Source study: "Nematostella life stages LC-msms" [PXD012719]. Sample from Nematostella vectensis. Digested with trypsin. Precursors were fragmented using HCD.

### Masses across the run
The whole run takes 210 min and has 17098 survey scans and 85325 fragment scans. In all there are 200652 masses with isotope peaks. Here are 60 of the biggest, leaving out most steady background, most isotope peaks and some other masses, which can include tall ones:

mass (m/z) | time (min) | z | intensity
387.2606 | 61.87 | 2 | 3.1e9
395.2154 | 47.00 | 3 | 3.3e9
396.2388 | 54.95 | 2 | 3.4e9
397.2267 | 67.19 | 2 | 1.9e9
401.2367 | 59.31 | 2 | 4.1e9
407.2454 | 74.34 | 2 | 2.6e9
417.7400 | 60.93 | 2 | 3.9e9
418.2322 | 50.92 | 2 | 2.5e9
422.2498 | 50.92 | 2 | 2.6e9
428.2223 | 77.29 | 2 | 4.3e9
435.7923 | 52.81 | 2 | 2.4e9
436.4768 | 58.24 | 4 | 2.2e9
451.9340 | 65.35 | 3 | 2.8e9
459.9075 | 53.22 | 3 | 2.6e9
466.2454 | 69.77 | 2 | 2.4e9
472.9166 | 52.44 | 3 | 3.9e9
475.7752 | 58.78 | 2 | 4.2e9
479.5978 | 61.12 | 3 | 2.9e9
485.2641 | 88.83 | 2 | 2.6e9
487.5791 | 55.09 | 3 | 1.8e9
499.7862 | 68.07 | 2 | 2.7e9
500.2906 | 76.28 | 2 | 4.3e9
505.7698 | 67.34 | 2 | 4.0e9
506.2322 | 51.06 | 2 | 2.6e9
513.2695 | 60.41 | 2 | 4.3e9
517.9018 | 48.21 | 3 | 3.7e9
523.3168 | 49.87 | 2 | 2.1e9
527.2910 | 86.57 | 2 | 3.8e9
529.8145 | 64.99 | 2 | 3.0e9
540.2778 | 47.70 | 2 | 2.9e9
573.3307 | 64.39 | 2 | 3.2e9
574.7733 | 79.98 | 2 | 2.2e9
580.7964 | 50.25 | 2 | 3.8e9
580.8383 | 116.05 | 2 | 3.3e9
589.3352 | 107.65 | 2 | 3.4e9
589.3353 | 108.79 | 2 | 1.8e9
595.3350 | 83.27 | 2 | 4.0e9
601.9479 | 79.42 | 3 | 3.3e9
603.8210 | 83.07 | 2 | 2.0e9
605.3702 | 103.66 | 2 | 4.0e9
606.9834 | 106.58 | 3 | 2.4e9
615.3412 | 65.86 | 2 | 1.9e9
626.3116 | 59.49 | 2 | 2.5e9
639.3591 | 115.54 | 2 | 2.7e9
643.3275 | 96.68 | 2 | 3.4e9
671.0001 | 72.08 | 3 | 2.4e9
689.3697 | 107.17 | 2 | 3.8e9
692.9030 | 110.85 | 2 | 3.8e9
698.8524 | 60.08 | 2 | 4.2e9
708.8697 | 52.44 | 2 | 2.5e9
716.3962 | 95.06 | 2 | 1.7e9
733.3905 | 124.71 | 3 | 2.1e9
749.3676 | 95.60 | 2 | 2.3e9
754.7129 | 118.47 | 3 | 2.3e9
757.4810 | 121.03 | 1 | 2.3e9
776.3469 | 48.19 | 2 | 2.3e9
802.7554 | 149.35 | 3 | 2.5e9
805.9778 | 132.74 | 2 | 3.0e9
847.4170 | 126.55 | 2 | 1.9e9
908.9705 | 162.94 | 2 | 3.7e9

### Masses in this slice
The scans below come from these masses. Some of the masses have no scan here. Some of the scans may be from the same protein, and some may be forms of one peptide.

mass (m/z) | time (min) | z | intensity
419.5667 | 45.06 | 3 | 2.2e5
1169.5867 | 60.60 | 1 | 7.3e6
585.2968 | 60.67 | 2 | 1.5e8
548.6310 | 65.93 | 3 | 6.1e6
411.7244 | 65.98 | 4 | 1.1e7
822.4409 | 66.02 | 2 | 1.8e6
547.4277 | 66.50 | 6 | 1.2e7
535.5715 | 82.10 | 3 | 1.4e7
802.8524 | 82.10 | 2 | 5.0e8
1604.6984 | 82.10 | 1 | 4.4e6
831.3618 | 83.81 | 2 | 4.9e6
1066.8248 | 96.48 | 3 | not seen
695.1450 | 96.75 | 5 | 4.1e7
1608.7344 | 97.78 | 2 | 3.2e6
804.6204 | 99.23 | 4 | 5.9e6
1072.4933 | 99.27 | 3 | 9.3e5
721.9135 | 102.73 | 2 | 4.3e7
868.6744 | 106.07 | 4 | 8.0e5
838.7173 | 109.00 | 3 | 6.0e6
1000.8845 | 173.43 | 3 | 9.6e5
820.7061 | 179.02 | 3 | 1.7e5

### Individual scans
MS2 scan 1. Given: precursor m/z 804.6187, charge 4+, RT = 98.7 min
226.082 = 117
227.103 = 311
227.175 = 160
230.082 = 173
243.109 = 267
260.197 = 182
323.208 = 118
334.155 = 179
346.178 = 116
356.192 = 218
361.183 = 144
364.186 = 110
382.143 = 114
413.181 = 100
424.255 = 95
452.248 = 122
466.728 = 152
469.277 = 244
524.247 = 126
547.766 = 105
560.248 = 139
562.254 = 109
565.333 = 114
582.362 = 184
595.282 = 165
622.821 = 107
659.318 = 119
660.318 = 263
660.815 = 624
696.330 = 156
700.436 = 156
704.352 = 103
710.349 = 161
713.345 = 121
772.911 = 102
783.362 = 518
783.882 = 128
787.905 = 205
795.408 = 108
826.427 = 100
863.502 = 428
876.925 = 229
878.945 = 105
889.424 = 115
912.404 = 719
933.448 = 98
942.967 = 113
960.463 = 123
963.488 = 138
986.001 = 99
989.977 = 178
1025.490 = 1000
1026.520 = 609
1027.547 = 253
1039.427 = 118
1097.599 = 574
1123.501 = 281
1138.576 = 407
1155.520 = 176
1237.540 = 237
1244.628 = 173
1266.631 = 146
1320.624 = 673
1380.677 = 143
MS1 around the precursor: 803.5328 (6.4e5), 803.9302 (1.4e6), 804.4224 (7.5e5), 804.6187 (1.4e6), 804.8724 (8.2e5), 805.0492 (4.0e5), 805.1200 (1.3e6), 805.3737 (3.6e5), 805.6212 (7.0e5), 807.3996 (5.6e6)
Fragment assignments: 713.35 y6, 826.43 y7 +L, 963.49 y8 +H, 547.77 y9++ +M, 1320.62 y11 +PE, 660.82 y11++, 710.35 y12++ +V, 783.88 y13++ +F, 876.93 y14++ +W, 989.98 y16++ +PE, 660.32 y16+++, 424.26 b4, 1123.50 b11, 562.25 b11++, 1237.54 b12 +N, 323.21 PPK internal, 413.18 PEW internal, 452.25 PKPE internal, 560.25 PEWF internal, 659.32 PEWFV internal
Peptide: TPPKPEDDGGENPEWFVPEMHLSNYTTK, good, 90%
Probable second peptide in the scan: LLNQLLESTAYGER (2+, m/z 803.92): 227.18 b2, 361.18 y3, 469.28 b4, 524.25 y4, 582.36 b5, 595.28 y5, 696.33 y6, 783.36 y7, 912.40 y8, 1025.49 y9, 1138.58 y10, 1266.63 y11, 1380.68 y12

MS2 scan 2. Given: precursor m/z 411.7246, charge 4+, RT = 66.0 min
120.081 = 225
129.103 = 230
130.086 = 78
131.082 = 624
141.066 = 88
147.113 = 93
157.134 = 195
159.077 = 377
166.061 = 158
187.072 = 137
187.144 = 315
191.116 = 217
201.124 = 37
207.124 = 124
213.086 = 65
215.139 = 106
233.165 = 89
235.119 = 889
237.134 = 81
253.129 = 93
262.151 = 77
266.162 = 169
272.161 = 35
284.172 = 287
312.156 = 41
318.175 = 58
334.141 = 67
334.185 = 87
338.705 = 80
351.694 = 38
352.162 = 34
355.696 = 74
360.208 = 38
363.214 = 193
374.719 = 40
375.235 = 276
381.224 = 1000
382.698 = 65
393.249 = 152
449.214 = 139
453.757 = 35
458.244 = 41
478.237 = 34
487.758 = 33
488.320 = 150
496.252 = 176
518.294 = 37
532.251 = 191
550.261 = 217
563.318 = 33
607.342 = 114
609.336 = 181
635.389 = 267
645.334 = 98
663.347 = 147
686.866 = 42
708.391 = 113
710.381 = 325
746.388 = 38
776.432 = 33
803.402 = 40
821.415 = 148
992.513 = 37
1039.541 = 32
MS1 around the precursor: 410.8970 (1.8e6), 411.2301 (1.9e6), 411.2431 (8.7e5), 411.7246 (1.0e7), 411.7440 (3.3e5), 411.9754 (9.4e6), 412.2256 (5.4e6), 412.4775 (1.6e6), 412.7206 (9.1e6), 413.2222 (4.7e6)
Fragment assignments: 147.11 y1 +K, 284.17 y2 +H, 381.22 y3 +P, 191.12 y3++, 496.25 y4 +D, 609.34 y5 +I, 710.38 y6 +T, 355.70 y6++, 1039.54 y9 +DTI, 686.87 y12++ +PHV, 458.24 y12+++, 159.08 b2 +SA, 272.16 b3 +I, 821.42 b8, 129.10 y1-H2O, 130.09 y1-NH3, 266.16 y2-H2O, 363.21 y3-H2O, 478.24 y4-H2O, 453.76 y8-H2O++, 141.07 b2-H2O, 803.40 b8-H2O, 131.08 a2, 187.14 TI-CO internal, 207.12 PH-CO internal, 213.09 DP internal, 215.14 TI internal, 235.12 PH internal, 237.13 HV internal, 334.19 PHV internal, 352.16 HVD internal, 449.21 PHVD internal, 550.26 PHVDT internal, 663.35 PHVDTI internal
Peptide: SAIPHVDTITIDPHK, firm, 99%

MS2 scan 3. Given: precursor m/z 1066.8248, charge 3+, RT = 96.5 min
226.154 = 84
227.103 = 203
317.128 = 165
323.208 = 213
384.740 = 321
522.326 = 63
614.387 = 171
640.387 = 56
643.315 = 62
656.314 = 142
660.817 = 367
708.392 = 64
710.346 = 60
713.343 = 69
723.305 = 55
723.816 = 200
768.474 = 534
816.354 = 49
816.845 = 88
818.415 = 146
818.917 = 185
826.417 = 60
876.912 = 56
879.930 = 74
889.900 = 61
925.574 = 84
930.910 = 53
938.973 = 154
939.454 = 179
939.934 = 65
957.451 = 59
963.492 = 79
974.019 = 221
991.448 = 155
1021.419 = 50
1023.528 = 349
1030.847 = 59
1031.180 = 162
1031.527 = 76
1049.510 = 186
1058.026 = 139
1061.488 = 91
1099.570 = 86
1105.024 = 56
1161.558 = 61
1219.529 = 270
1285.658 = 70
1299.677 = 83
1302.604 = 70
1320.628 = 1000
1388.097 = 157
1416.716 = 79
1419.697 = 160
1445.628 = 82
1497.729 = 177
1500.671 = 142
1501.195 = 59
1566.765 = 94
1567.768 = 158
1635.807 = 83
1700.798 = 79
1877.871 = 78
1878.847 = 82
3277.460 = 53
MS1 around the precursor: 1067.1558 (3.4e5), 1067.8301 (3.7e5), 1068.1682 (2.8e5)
Fragment assignments: 713.34 y6, 963.49 y8 +HL, 1320.63 y11 +PEM, 660.82 y11++, 1419.70 y12 +V, 710.35 y12++, 1566.77 y13 +F, 1388.10 y24++, 1500.67 y26++ +PK, 816.85 b15++, 1302.60 y11-H2O, 930.91 b17-H2O++, 323.21 PPK internal, 1567.77 y13 iso1
Peptide: TPPKPEDDGGEN[Ammonia-loss]PEWFVPEMHLSNYTTK, speculative, 30%

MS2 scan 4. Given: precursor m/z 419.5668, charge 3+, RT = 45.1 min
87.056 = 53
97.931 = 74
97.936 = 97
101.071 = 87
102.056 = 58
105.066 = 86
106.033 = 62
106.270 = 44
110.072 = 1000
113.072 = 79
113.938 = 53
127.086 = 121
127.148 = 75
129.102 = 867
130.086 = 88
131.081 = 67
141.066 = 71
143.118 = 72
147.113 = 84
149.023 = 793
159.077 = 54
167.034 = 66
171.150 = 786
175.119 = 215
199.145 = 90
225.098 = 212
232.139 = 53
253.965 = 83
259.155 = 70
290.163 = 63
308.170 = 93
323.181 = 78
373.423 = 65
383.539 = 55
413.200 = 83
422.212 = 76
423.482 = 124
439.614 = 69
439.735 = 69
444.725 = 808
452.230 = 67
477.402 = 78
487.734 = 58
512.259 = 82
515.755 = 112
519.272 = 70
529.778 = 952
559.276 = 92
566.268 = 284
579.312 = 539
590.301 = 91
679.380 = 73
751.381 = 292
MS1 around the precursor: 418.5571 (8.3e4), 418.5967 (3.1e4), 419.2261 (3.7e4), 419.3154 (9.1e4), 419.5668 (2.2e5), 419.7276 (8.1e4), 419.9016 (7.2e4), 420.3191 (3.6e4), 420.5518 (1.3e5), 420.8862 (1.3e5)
Fragment assignments: 175.12 y1 +R, 232.14 y2 +G, 566.27 y5 +NGY, 751.38 y6 +K[Carbamidomethyl], 444.73 y7++ +H, 529.78 y9++ +GL, 579.31 y10++ +V, 199.15 b2 +VV, 171.15 a2, 308.17 GLH internal, 323.18 HK[Carbamidomethyl] internal, 87.06 Imm-N, 110.07 Imm-H
Peptide: VVGLHK[Carbamidomethyl]NGYGR, fair, 75%

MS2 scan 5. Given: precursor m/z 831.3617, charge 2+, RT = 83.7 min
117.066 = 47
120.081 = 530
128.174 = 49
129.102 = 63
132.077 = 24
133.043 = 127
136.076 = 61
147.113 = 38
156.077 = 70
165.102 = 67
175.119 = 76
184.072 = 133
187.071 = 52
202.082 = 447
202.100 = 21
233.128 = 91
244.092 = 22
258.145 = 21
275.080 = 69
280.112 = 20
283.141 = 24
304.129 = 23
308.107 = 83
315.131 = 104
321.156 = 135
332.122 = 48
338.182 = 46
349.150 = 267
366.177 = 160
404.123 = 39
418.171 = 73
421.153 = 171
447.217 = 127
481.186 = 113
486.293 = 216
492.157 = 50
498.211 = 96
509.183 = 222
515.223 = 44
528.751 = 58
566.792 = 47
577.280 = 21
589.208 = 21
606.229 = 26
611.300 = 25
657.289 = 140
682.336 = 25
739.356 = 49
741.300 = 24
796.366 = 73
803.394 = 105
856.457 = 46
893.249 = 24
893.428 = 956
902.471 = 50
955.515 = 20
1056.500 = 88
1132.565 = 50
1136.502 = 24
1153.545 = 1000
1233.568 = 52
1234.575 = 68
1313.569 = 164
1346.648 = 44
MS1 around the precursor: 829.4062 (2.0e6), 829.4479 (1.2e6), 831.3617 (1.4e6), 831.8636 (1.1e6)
Fragment assignments: 175.12 y1 +R, 338.18 y2 +Y, 498.21 y3 +C[Carbamidomethyl], 611.30 y4 +I, 682.34 y5 +A, 739.36 y6 +G, 796.37 y7 +G, 893.43 y8 +P, 447.22 y8++, 1056.50 y9 +Y, 528.75 y9++, 1153.55 y10 +P, 577.28 y10++, 1313.57 y11 +C[Carbamidomethyl], 657.29 y11++, 202.08 b2 +[Carbamidomethyl]-SG, 349.15 b3 +F, 509.18 b4 +C[Carbamidomethyl], 606.23 b5 +P, 481.19 y3-NH3, 1136.50 y10-NH3, 184.07 b2-H2O, 117.07 a1, 321.16 a3, 280.11 FC[Carbamidomethyl]-CO internal, 283.14 PGGA internal, 308.11 FC[Carbamidomethyl] internal, 421.15 C[Carbamidomethyl]PY internal, 120.08 Imm-F, 133.04 Imm-C(cam), 136.08 Imm-Y
Peptide: [Carbamidomethyl]-SGFC[Carbamidomethyl]PYPGGAIC[Carbamidomethyl]YR, fair, 70%

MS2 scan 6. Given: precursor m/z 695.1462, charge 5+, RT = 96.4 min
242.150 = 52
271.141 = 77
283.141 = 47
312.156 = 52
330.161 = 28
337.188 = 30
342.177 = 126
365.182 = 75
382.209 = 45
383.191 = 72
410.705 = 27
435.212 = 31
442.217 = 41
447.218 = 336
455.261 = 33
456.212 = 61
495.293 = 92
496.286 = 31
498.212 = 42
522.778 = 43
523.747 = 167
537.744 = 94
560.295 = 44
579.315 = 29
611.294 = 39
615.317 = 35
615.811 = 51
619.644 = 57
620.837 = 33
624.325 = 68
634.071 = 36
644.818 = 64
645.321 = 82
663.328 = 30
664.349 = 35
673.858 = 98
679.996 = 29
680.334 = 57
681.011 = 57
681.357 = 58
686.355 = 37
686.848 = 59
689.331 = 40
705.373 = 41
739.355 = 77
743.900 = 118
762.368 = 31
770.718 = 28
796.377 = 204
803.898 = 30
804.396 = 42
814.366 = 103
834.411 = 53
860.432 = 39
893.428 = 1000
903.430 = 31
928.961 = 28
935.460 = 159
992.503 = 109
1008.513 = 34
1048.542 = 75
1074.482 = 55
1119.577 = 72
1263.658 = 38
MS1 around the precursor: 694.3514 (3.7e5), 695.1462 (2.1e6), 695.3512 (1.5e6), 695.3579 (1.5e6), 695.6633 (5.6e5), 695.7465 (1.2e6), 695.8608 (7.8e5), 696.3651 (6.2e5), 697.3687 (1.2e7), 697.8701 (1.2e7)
Fragment assignments: 498.21 y3 +C[Carbamidomethyl]YR, 611.29 y4 +I, 739.36 y6 +GA, 796.38 y7 +G, 893.43 y8 +P, 447.22 y8++, 242.15 b2 +QL, 312.16 b3-NH3, 382.21 b4-H2O, 383.19 b4-NH3, 495.29 b5-H2O, 522.78 b10-H2O++, 579.32 b11-H2O++, 743.90 b14-H2O++, 283.14 PGGA internal
Peptide: QLSAIPHVDTITIDPHKSGFC[Carbamidomethyl]PYPGGAIC[Carbamidomethyl]YR as its M+1 isotope, tentative, 60%

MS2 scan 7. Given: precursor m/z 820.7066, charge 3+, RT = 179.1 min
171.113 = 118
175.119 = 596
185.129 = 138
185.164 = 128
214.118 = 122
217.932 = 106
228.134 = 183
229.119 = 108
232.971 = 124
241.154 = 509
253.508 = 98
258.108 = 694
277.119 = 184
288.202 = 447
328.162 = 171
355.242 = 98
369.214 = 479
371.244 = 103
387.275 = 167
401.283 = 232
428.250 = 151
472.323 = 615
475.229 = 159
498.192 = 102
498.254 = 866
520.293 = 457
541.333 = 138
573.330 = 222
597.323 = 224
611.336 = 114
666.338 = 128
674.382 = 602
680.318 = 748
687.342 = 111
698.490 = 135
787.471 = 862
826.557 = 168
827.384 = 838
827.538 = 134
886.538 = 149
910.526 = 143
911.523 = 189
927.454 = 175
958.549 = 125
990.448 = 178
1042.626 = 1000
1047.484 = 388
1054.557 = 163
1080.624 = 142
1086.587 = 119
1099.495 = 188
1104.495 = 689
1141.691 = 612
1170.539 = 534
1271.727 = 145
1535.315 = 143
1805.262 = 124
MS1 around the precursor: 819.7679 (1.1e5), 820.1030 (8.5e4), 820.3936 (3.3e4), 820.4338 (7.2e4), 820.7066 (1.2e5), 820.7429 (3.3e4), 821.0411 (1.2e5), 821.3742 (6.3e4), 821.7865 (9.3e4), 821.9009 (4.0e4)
Fragment assignments: 175.12 y1 +R, 288.20 y2 +L, 520.29 y4 +TM, 680.32 y5 +C[Carbamidomethyl], 827.38 y6 +F, 990.45 y7 +Y, 1047.48 y8 +G, 1104.50 y9 +G, 214.12 b2 +[Carbamyl]-GL, 328.16 b3 +N, 475.23 b4 +F, 927.45 b8, 1099.50 b10 +DG, 1170.54 b11 +A
Peptide: [Carbamyl]-GLNFMIHADGAWGGYFC[Carbamidomethyl]TMLR, fair, 80%

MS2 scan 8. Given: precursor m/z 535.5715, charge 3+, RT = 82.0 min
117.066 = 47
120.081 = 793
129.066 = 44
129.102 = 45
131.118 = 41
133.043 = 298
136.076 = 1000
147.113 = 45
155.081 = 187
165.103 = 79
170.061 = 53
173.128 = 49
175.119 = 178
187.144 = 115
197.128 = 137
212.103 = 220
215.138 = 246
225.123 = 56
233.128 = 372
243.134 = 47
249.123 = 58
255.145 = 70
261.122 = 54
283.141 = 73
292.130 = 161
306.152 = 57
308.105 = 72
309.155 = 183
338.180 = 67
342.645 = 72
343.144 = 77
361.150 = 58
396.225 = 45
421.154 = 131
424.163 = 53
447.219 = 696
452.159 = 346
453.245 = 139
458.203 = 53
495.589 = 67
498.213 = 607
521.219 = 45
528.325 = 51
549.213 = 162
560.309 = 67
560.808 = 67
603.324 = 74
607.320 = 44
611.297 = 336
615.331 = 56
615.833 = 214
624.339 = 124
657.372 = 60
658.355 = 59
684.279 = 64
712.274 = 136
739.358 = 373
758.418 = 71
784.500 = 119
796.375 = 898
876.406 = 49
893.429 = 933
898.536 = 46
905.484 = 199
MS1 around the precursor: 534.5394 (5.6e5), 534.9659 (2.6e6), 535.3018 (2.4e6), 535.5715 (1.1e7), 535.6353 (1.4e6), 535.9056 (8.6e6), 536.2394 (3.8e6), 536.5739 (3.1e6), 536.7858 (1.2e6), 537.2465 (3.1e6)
Fragment assignments: 175.12 y1 +R, 338.18 y2 +Y, 498.21 y3 +C[Carbamidomethyl], 611.30 y4 +I, 306.15 y4++, 739.36 y6 +GA, 796.38 y7 +G, 893.43 y8 +P, 447.22 y8++, 292.13 b3 +SGF, 452.16 b4 +C[Carbamidomethyl], 549.21 b5 +P, 712.27 b6 +Y, 876.41 y8-NH3, 117.07 a2, 424.16 a4, 521.22 a5, 684.28 a6, 129.07 GA internal, 155.08 PG internal, 212.10 PGG internal, 233.13 PY-CO internal, 261.12 PY internal, 283.14 PGGA internal, 308.11 FC[Carbamidomethyl] internal, 396.23 PGGAI internal, 421.15 C[Carbamidomethyl]PY internal, 120.08 Imm-F, 133.04 Imm-C(cam), 136.08 Imm-Y
Peptide: SGFC[Carbamidomethyl]PYPGGAIC[Carbamidomethyl]YR, firm, 99%

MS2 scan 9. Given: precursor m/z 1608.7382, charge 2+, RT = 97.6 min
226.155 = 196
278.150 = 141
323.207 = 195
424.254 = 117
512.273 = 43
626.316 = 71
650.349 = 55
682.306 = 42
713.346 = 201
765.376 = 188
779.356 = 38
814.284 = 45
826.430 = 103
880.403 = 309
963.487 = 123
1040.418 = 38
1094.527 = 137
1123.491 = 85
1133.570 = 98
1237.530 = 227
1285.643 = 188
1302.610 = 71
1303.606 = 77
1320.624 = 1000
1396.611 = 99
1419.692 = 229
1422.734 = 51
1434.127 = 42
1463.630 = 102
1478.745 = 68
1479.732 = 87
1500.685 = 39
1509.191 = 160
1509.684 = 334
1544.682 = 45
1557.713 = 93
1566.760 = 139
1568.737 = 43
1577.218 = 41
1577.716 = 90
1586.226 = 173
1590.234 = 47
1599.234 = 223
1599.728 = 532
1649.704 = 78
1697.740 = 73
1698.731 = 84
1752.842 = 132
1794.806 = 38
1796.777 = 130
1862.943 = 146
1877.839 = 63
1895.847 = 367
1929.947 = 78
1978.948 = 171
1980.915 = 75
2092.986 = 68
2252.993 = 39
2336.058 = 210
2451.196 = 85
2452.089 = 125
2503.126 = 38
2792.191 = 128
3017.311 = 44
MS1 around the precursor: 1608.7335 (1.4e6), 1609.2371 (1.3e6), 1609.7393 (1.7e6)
Fragment assignments: 512.27 y4, 626.32 y5 +N, 713.35 y6 +S, 826.43 y7 +L, 963.49 y8 +H, 1094.53 y9 +M, 1320.62 y11 +PE, 1419.69 y12 +V, 1566.76 y13 +F, 1752.84 y14 +W, 1978.95 y16 +PE, 2092.99 y17 +N, 2336.06 y20 +GGE, 2792.19 y24, 1396.61 y24++, 1509.19 y26++ +PK, 1557.71 y27++ +P, 424.25 b4, 650.35 b6 +PE, 765.38 b7 +D, 880.40 b8 +D, 1123.49 b11 +GGE, 1237.53 b12 +N, 1463.63 b14 +PE, 1649.70 b15 +W, 1796.78 b16 +F, 1895.85 b17 +V, 2252.99 b20 +PEM, 2503.13 b22 +HL, 1434.13 b25++ +SNY, 1302.61 y11-H2O, 1303.61 y11-NH3, 1500.69 y26-NH3++, 278.15 b3-H2O, 1877.84 b17-H2O, 1599.23 precursor-H2O++, 1599.73 precursor-NH3++, 226.16 PK internal, 323.21 PPK internal, 682.31 PKPEDD internal, 1509.68 y26++ iso1
Peptide: TPPKPEDDGGENPEWFVPEMHLSNYTTK as its M+1 isotope, firm, 99%

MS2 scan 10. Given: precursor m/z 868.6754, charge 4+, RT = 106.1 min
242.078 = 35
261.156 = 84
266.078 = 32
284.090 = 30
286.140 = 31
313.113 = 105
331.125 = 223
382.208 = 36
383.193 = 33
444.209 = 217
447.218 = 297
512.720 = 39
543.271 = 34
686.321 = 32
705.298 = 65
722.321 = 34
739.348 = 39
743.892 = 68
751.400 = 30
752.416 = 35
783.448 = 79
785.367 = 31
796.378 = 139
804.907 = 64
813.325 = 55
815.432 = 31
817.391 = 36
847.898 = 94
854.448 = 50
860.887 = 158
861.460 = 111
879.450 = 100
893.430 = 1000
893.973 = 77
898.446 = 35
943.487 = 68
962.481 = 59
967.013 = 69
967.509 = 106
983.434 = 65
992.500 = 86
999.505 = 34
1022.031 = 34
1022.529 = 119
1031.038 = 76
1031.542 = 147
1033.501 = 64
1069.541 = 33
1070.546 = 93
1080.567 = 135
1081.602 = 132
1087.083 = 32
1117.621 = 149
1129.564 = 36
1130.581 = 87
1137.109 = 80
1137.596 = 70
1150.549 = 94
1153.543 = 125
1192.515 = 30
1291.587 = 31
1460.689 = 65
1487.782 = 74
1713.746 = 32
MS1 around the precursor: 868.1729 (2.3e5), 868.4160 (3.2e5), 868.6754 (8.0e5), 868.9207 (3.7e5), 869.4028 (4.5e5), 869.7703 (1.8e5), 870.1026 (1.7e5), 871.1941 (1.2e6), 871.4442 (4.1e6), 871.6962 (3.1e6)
Fragment assignments: 739.35 y6, 796.38 y7 +G, 893.43 y8 +P, 447.22 y8++, 1153.54 y10 +PY, 722.32 y6-NH3, 382.21 b4-H2O, 383.19 b4-NH3, 943.49 b9-H2O, 1487.78 b14-NH3, 743.89 b14-H2O++
Peptide: QLSAIPHVDTITIDPHKSGFC[Carbamidomethyl]PYPGGAIC[Carbamidomethyl]YR as its M+1 isotope, speculative, 35%

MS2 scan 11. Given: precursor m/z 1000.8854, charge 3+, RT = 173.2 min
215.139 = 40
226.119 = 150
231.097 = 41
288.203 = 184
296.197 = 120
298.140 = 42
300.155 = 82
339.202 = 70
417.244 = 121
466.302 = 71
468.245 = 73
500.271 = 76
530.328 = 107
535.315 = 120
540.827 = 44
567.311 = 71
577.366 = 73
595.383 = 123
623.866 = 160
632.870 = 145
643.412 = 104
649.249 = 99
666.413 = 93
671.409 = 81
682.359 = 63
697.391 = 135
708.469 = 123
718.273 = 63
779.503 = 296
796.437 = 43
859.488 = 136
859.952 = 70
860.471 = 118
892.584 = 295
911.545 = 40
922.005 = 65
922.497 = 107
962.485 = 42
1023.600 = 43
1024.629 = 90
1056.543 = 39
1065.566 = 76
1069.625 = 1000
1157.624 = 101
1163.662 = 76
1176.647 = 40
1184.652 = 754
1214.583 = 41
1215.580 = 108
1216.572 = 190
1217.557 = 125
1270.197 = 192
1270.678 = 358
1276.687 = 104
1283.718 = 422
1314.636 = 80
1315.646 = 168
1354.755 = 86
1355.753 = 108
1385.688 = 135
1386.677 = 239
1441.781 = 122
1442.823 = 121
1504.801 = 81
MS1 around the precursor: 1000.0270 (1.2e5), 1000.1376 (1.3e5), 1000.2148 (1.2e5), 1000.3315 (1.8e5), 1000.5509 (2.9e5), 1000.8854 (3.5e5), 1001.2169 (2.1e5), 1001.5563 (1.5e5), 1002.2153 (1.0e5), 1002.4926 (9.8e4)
Fragment assignments: 288.20 y2 +LR, 417.24 y3 +E, 530.33 y4 +L, 643.41 y5 +I, 859.49 y7 +TD, 1069.63 y9 +PL, 535.32 y9++, 1184.65 y10 +D, 1283.72 y11 +V, 1354.76 y12 +A, 1441.78 y13 +S, 595.38 b6, 708.47 b7 +I, 779.50 b8 +A, 892.58 b9 +I, 577.37 b6-H2O, 215.14 LT internal, 231.10 TE internal, 296.20 PVV internal, 1355.75 y12 iso1
Peptide: IPVVSVIAIM[Oxidation]GTTEESAVDPLTDILELR as its M+3 isotope, good, 90%

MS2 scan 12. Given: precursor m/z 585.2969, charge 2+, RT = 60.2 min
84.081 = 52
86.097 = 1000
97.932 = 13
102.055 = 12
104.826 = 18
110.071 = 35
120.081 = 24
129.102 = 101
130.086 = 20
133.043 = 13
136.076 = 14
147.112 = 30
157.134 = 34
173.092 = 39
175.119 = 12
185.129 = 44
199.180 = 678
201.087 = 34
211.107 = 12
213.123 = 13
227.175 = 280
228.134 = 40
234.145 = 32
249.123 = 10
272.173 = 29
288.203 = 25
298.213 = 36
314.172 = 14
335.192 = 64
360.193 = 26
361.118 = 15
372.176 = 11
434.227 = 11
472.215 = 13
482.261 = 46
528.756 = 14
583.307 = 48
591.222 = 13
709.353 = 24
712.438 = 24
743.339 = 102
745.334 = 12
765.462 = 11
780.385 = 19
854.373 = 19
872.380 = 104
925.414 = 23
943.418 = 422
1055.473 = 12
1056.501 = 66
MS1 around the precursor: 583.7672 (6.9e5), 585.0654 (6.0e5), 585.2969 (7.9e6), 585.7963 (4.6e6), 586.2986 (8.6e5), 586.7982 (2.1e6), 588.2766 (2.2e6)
Fragment assignments: 147.11 y1 +K, 234.15 y2 +S, 335.19 y3 +T, 482.26 y4 +F, 583.31 y5 +T, 743.34 y6 +C[Carbamidomethyl], 372.18 y6++, 872.38 y7 +E, 943.42 y8 +A, 472.22 y8++, 1056.50 y9 +L, 528.76 y9++, 227.18 b2 +IL, 298.21 b3 +A, 129.10 y1-H2O, 130.09 y1-NH3, 854.37 y7-H2O, 925.41 y8-H2O, 199.18 a2, 157.13 LA-CO internal, 173.09 AE-CO internal, 185.13 LA internal, 201.09 AE internal, 249.12 TF internal, 314.17 LAE internal, 361.12 AEC[Carbamidomethyl] internal, 84.08 Imm-K-NH3, 86.10 Imm-L/I, 102.06 Imm-E, 120.08 Imm-F, 133.04 Imm-C(cam)
Peptide: ILAEC[Carbamidomethyl]TFTSK, firm, 99%

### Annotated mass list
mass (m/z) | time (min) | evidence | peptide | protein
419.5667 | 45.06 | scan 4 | VVGLHK[Carbamidomethyl]NGYGR (uncertain) | Uncharacterized protein (A7T892), if the peptide is right
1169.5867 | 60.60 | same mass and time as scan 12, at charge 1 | ILAEC[Carbamidomethyl]TFTSK | Uncharacterized protein (A7T892)
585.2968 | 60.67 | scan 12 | ILAEC[Carbamidomethyl]TFTSK | Uncharacterized protein (A7T892)
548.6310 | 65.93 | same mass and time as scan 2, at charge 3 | SAIPHVDTITIDPHK | Uncharacterized protein (A7T892)
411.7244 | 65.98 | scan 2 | SAIPHVDTITIDPHK | Uncharacterized protein (A7T892)
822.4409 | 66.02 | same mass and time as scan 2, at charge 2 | SAIPHVDTITIDPHK | Uncharacterized protein (A7T892)
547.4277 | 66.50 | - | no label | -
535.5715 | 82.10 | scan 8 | SGFC[Carbamidomethyl]PYPGGAIC[Carbamidomethyl]YR | Uncharacterized protein (A7T892)
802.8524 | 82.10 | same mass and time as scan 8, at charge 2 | SGFC[Carbamidomethyl]PYPGGAIC[Carbamidomethyl]YR | Uncharacterized protein (A7T892)
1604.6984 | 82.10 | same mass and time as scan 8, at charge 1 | SGFC[Carbamidomethyl]PYPGGAIC[Carbamidomethyl]YR | Uncharacterized protein (A7T892)
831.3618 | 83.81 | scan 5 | [Carbamidomethyl]-SGFC[Carbamidomethyl]PYPGGAIC[Carbamidomethyl]YR (uncertain) | Uncharacterized protein (A7T892), if the peptide is right
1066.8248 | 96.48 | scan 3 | TPPKPEDDGGEN[Ammonia-loss]PEWFVPEMHLSNYTTK (only a guess) | Uncharacterized protein (A7T892), if the peptide is right
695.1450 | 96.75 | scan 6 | QLSAIPHVDTITIDPHKSGFC[Carbamidomethyl]PYPGGAIC[Carbamidomethyl]YR as its M+1 isotope (uncertain) | Uncharacterized protein (A7T892), if the peptide is right
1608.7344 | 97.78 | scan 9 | TPPKPEDDGGENPEWFVPEMHLSNYTTK as its M+1 isotope | Uncharacterized protein (A7T892)
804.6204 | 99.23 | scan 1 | TPPKPEDDGGENPEWFVPEMHLSNYTTK | Uncharacterized protein (A7T892)
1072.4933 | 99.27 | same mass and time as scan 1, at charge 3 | TPPKPEDDGGENPEWFVPEMHLSNYTTK | Uncharacterized protein (A7T892)
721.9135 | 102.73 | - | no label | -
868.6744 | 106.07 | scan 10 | QLSAIPHVDTITIDPHKSGFC[Carbamidomethyl]PYPGGAIC[Carbamidomethyl]YR as its M+1 isotope (only a guess) | Uncharacterized protein (A7T892), if the peptide is right
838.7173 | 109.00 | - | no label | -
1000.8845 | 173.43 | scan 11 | IPVVSVIAIM[Oxidation]GTTEESAVDPLTDILELR as its M+3 isotope | Uncharacterized protein (A7T892)
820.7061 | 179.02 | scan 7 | [Carbamyl]-GLNFMIHADGAWGGYFC[Carbamidomethyl]TMLR (uncertain) | Uncharacterized protein (A7T892), if the peptide is right

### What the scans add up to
- Scans 1, 2, 8, 9, 11 and 12: 5 peptides of Uncharacterized protein (NEMVEDRAFT_v1g60834, A7T892). These scans cover residues 323-350, 378-405, 408-436 and 493-502 of its 585 residues. Scans 3, 4, 5, 6, 7 and 10 may belong here too.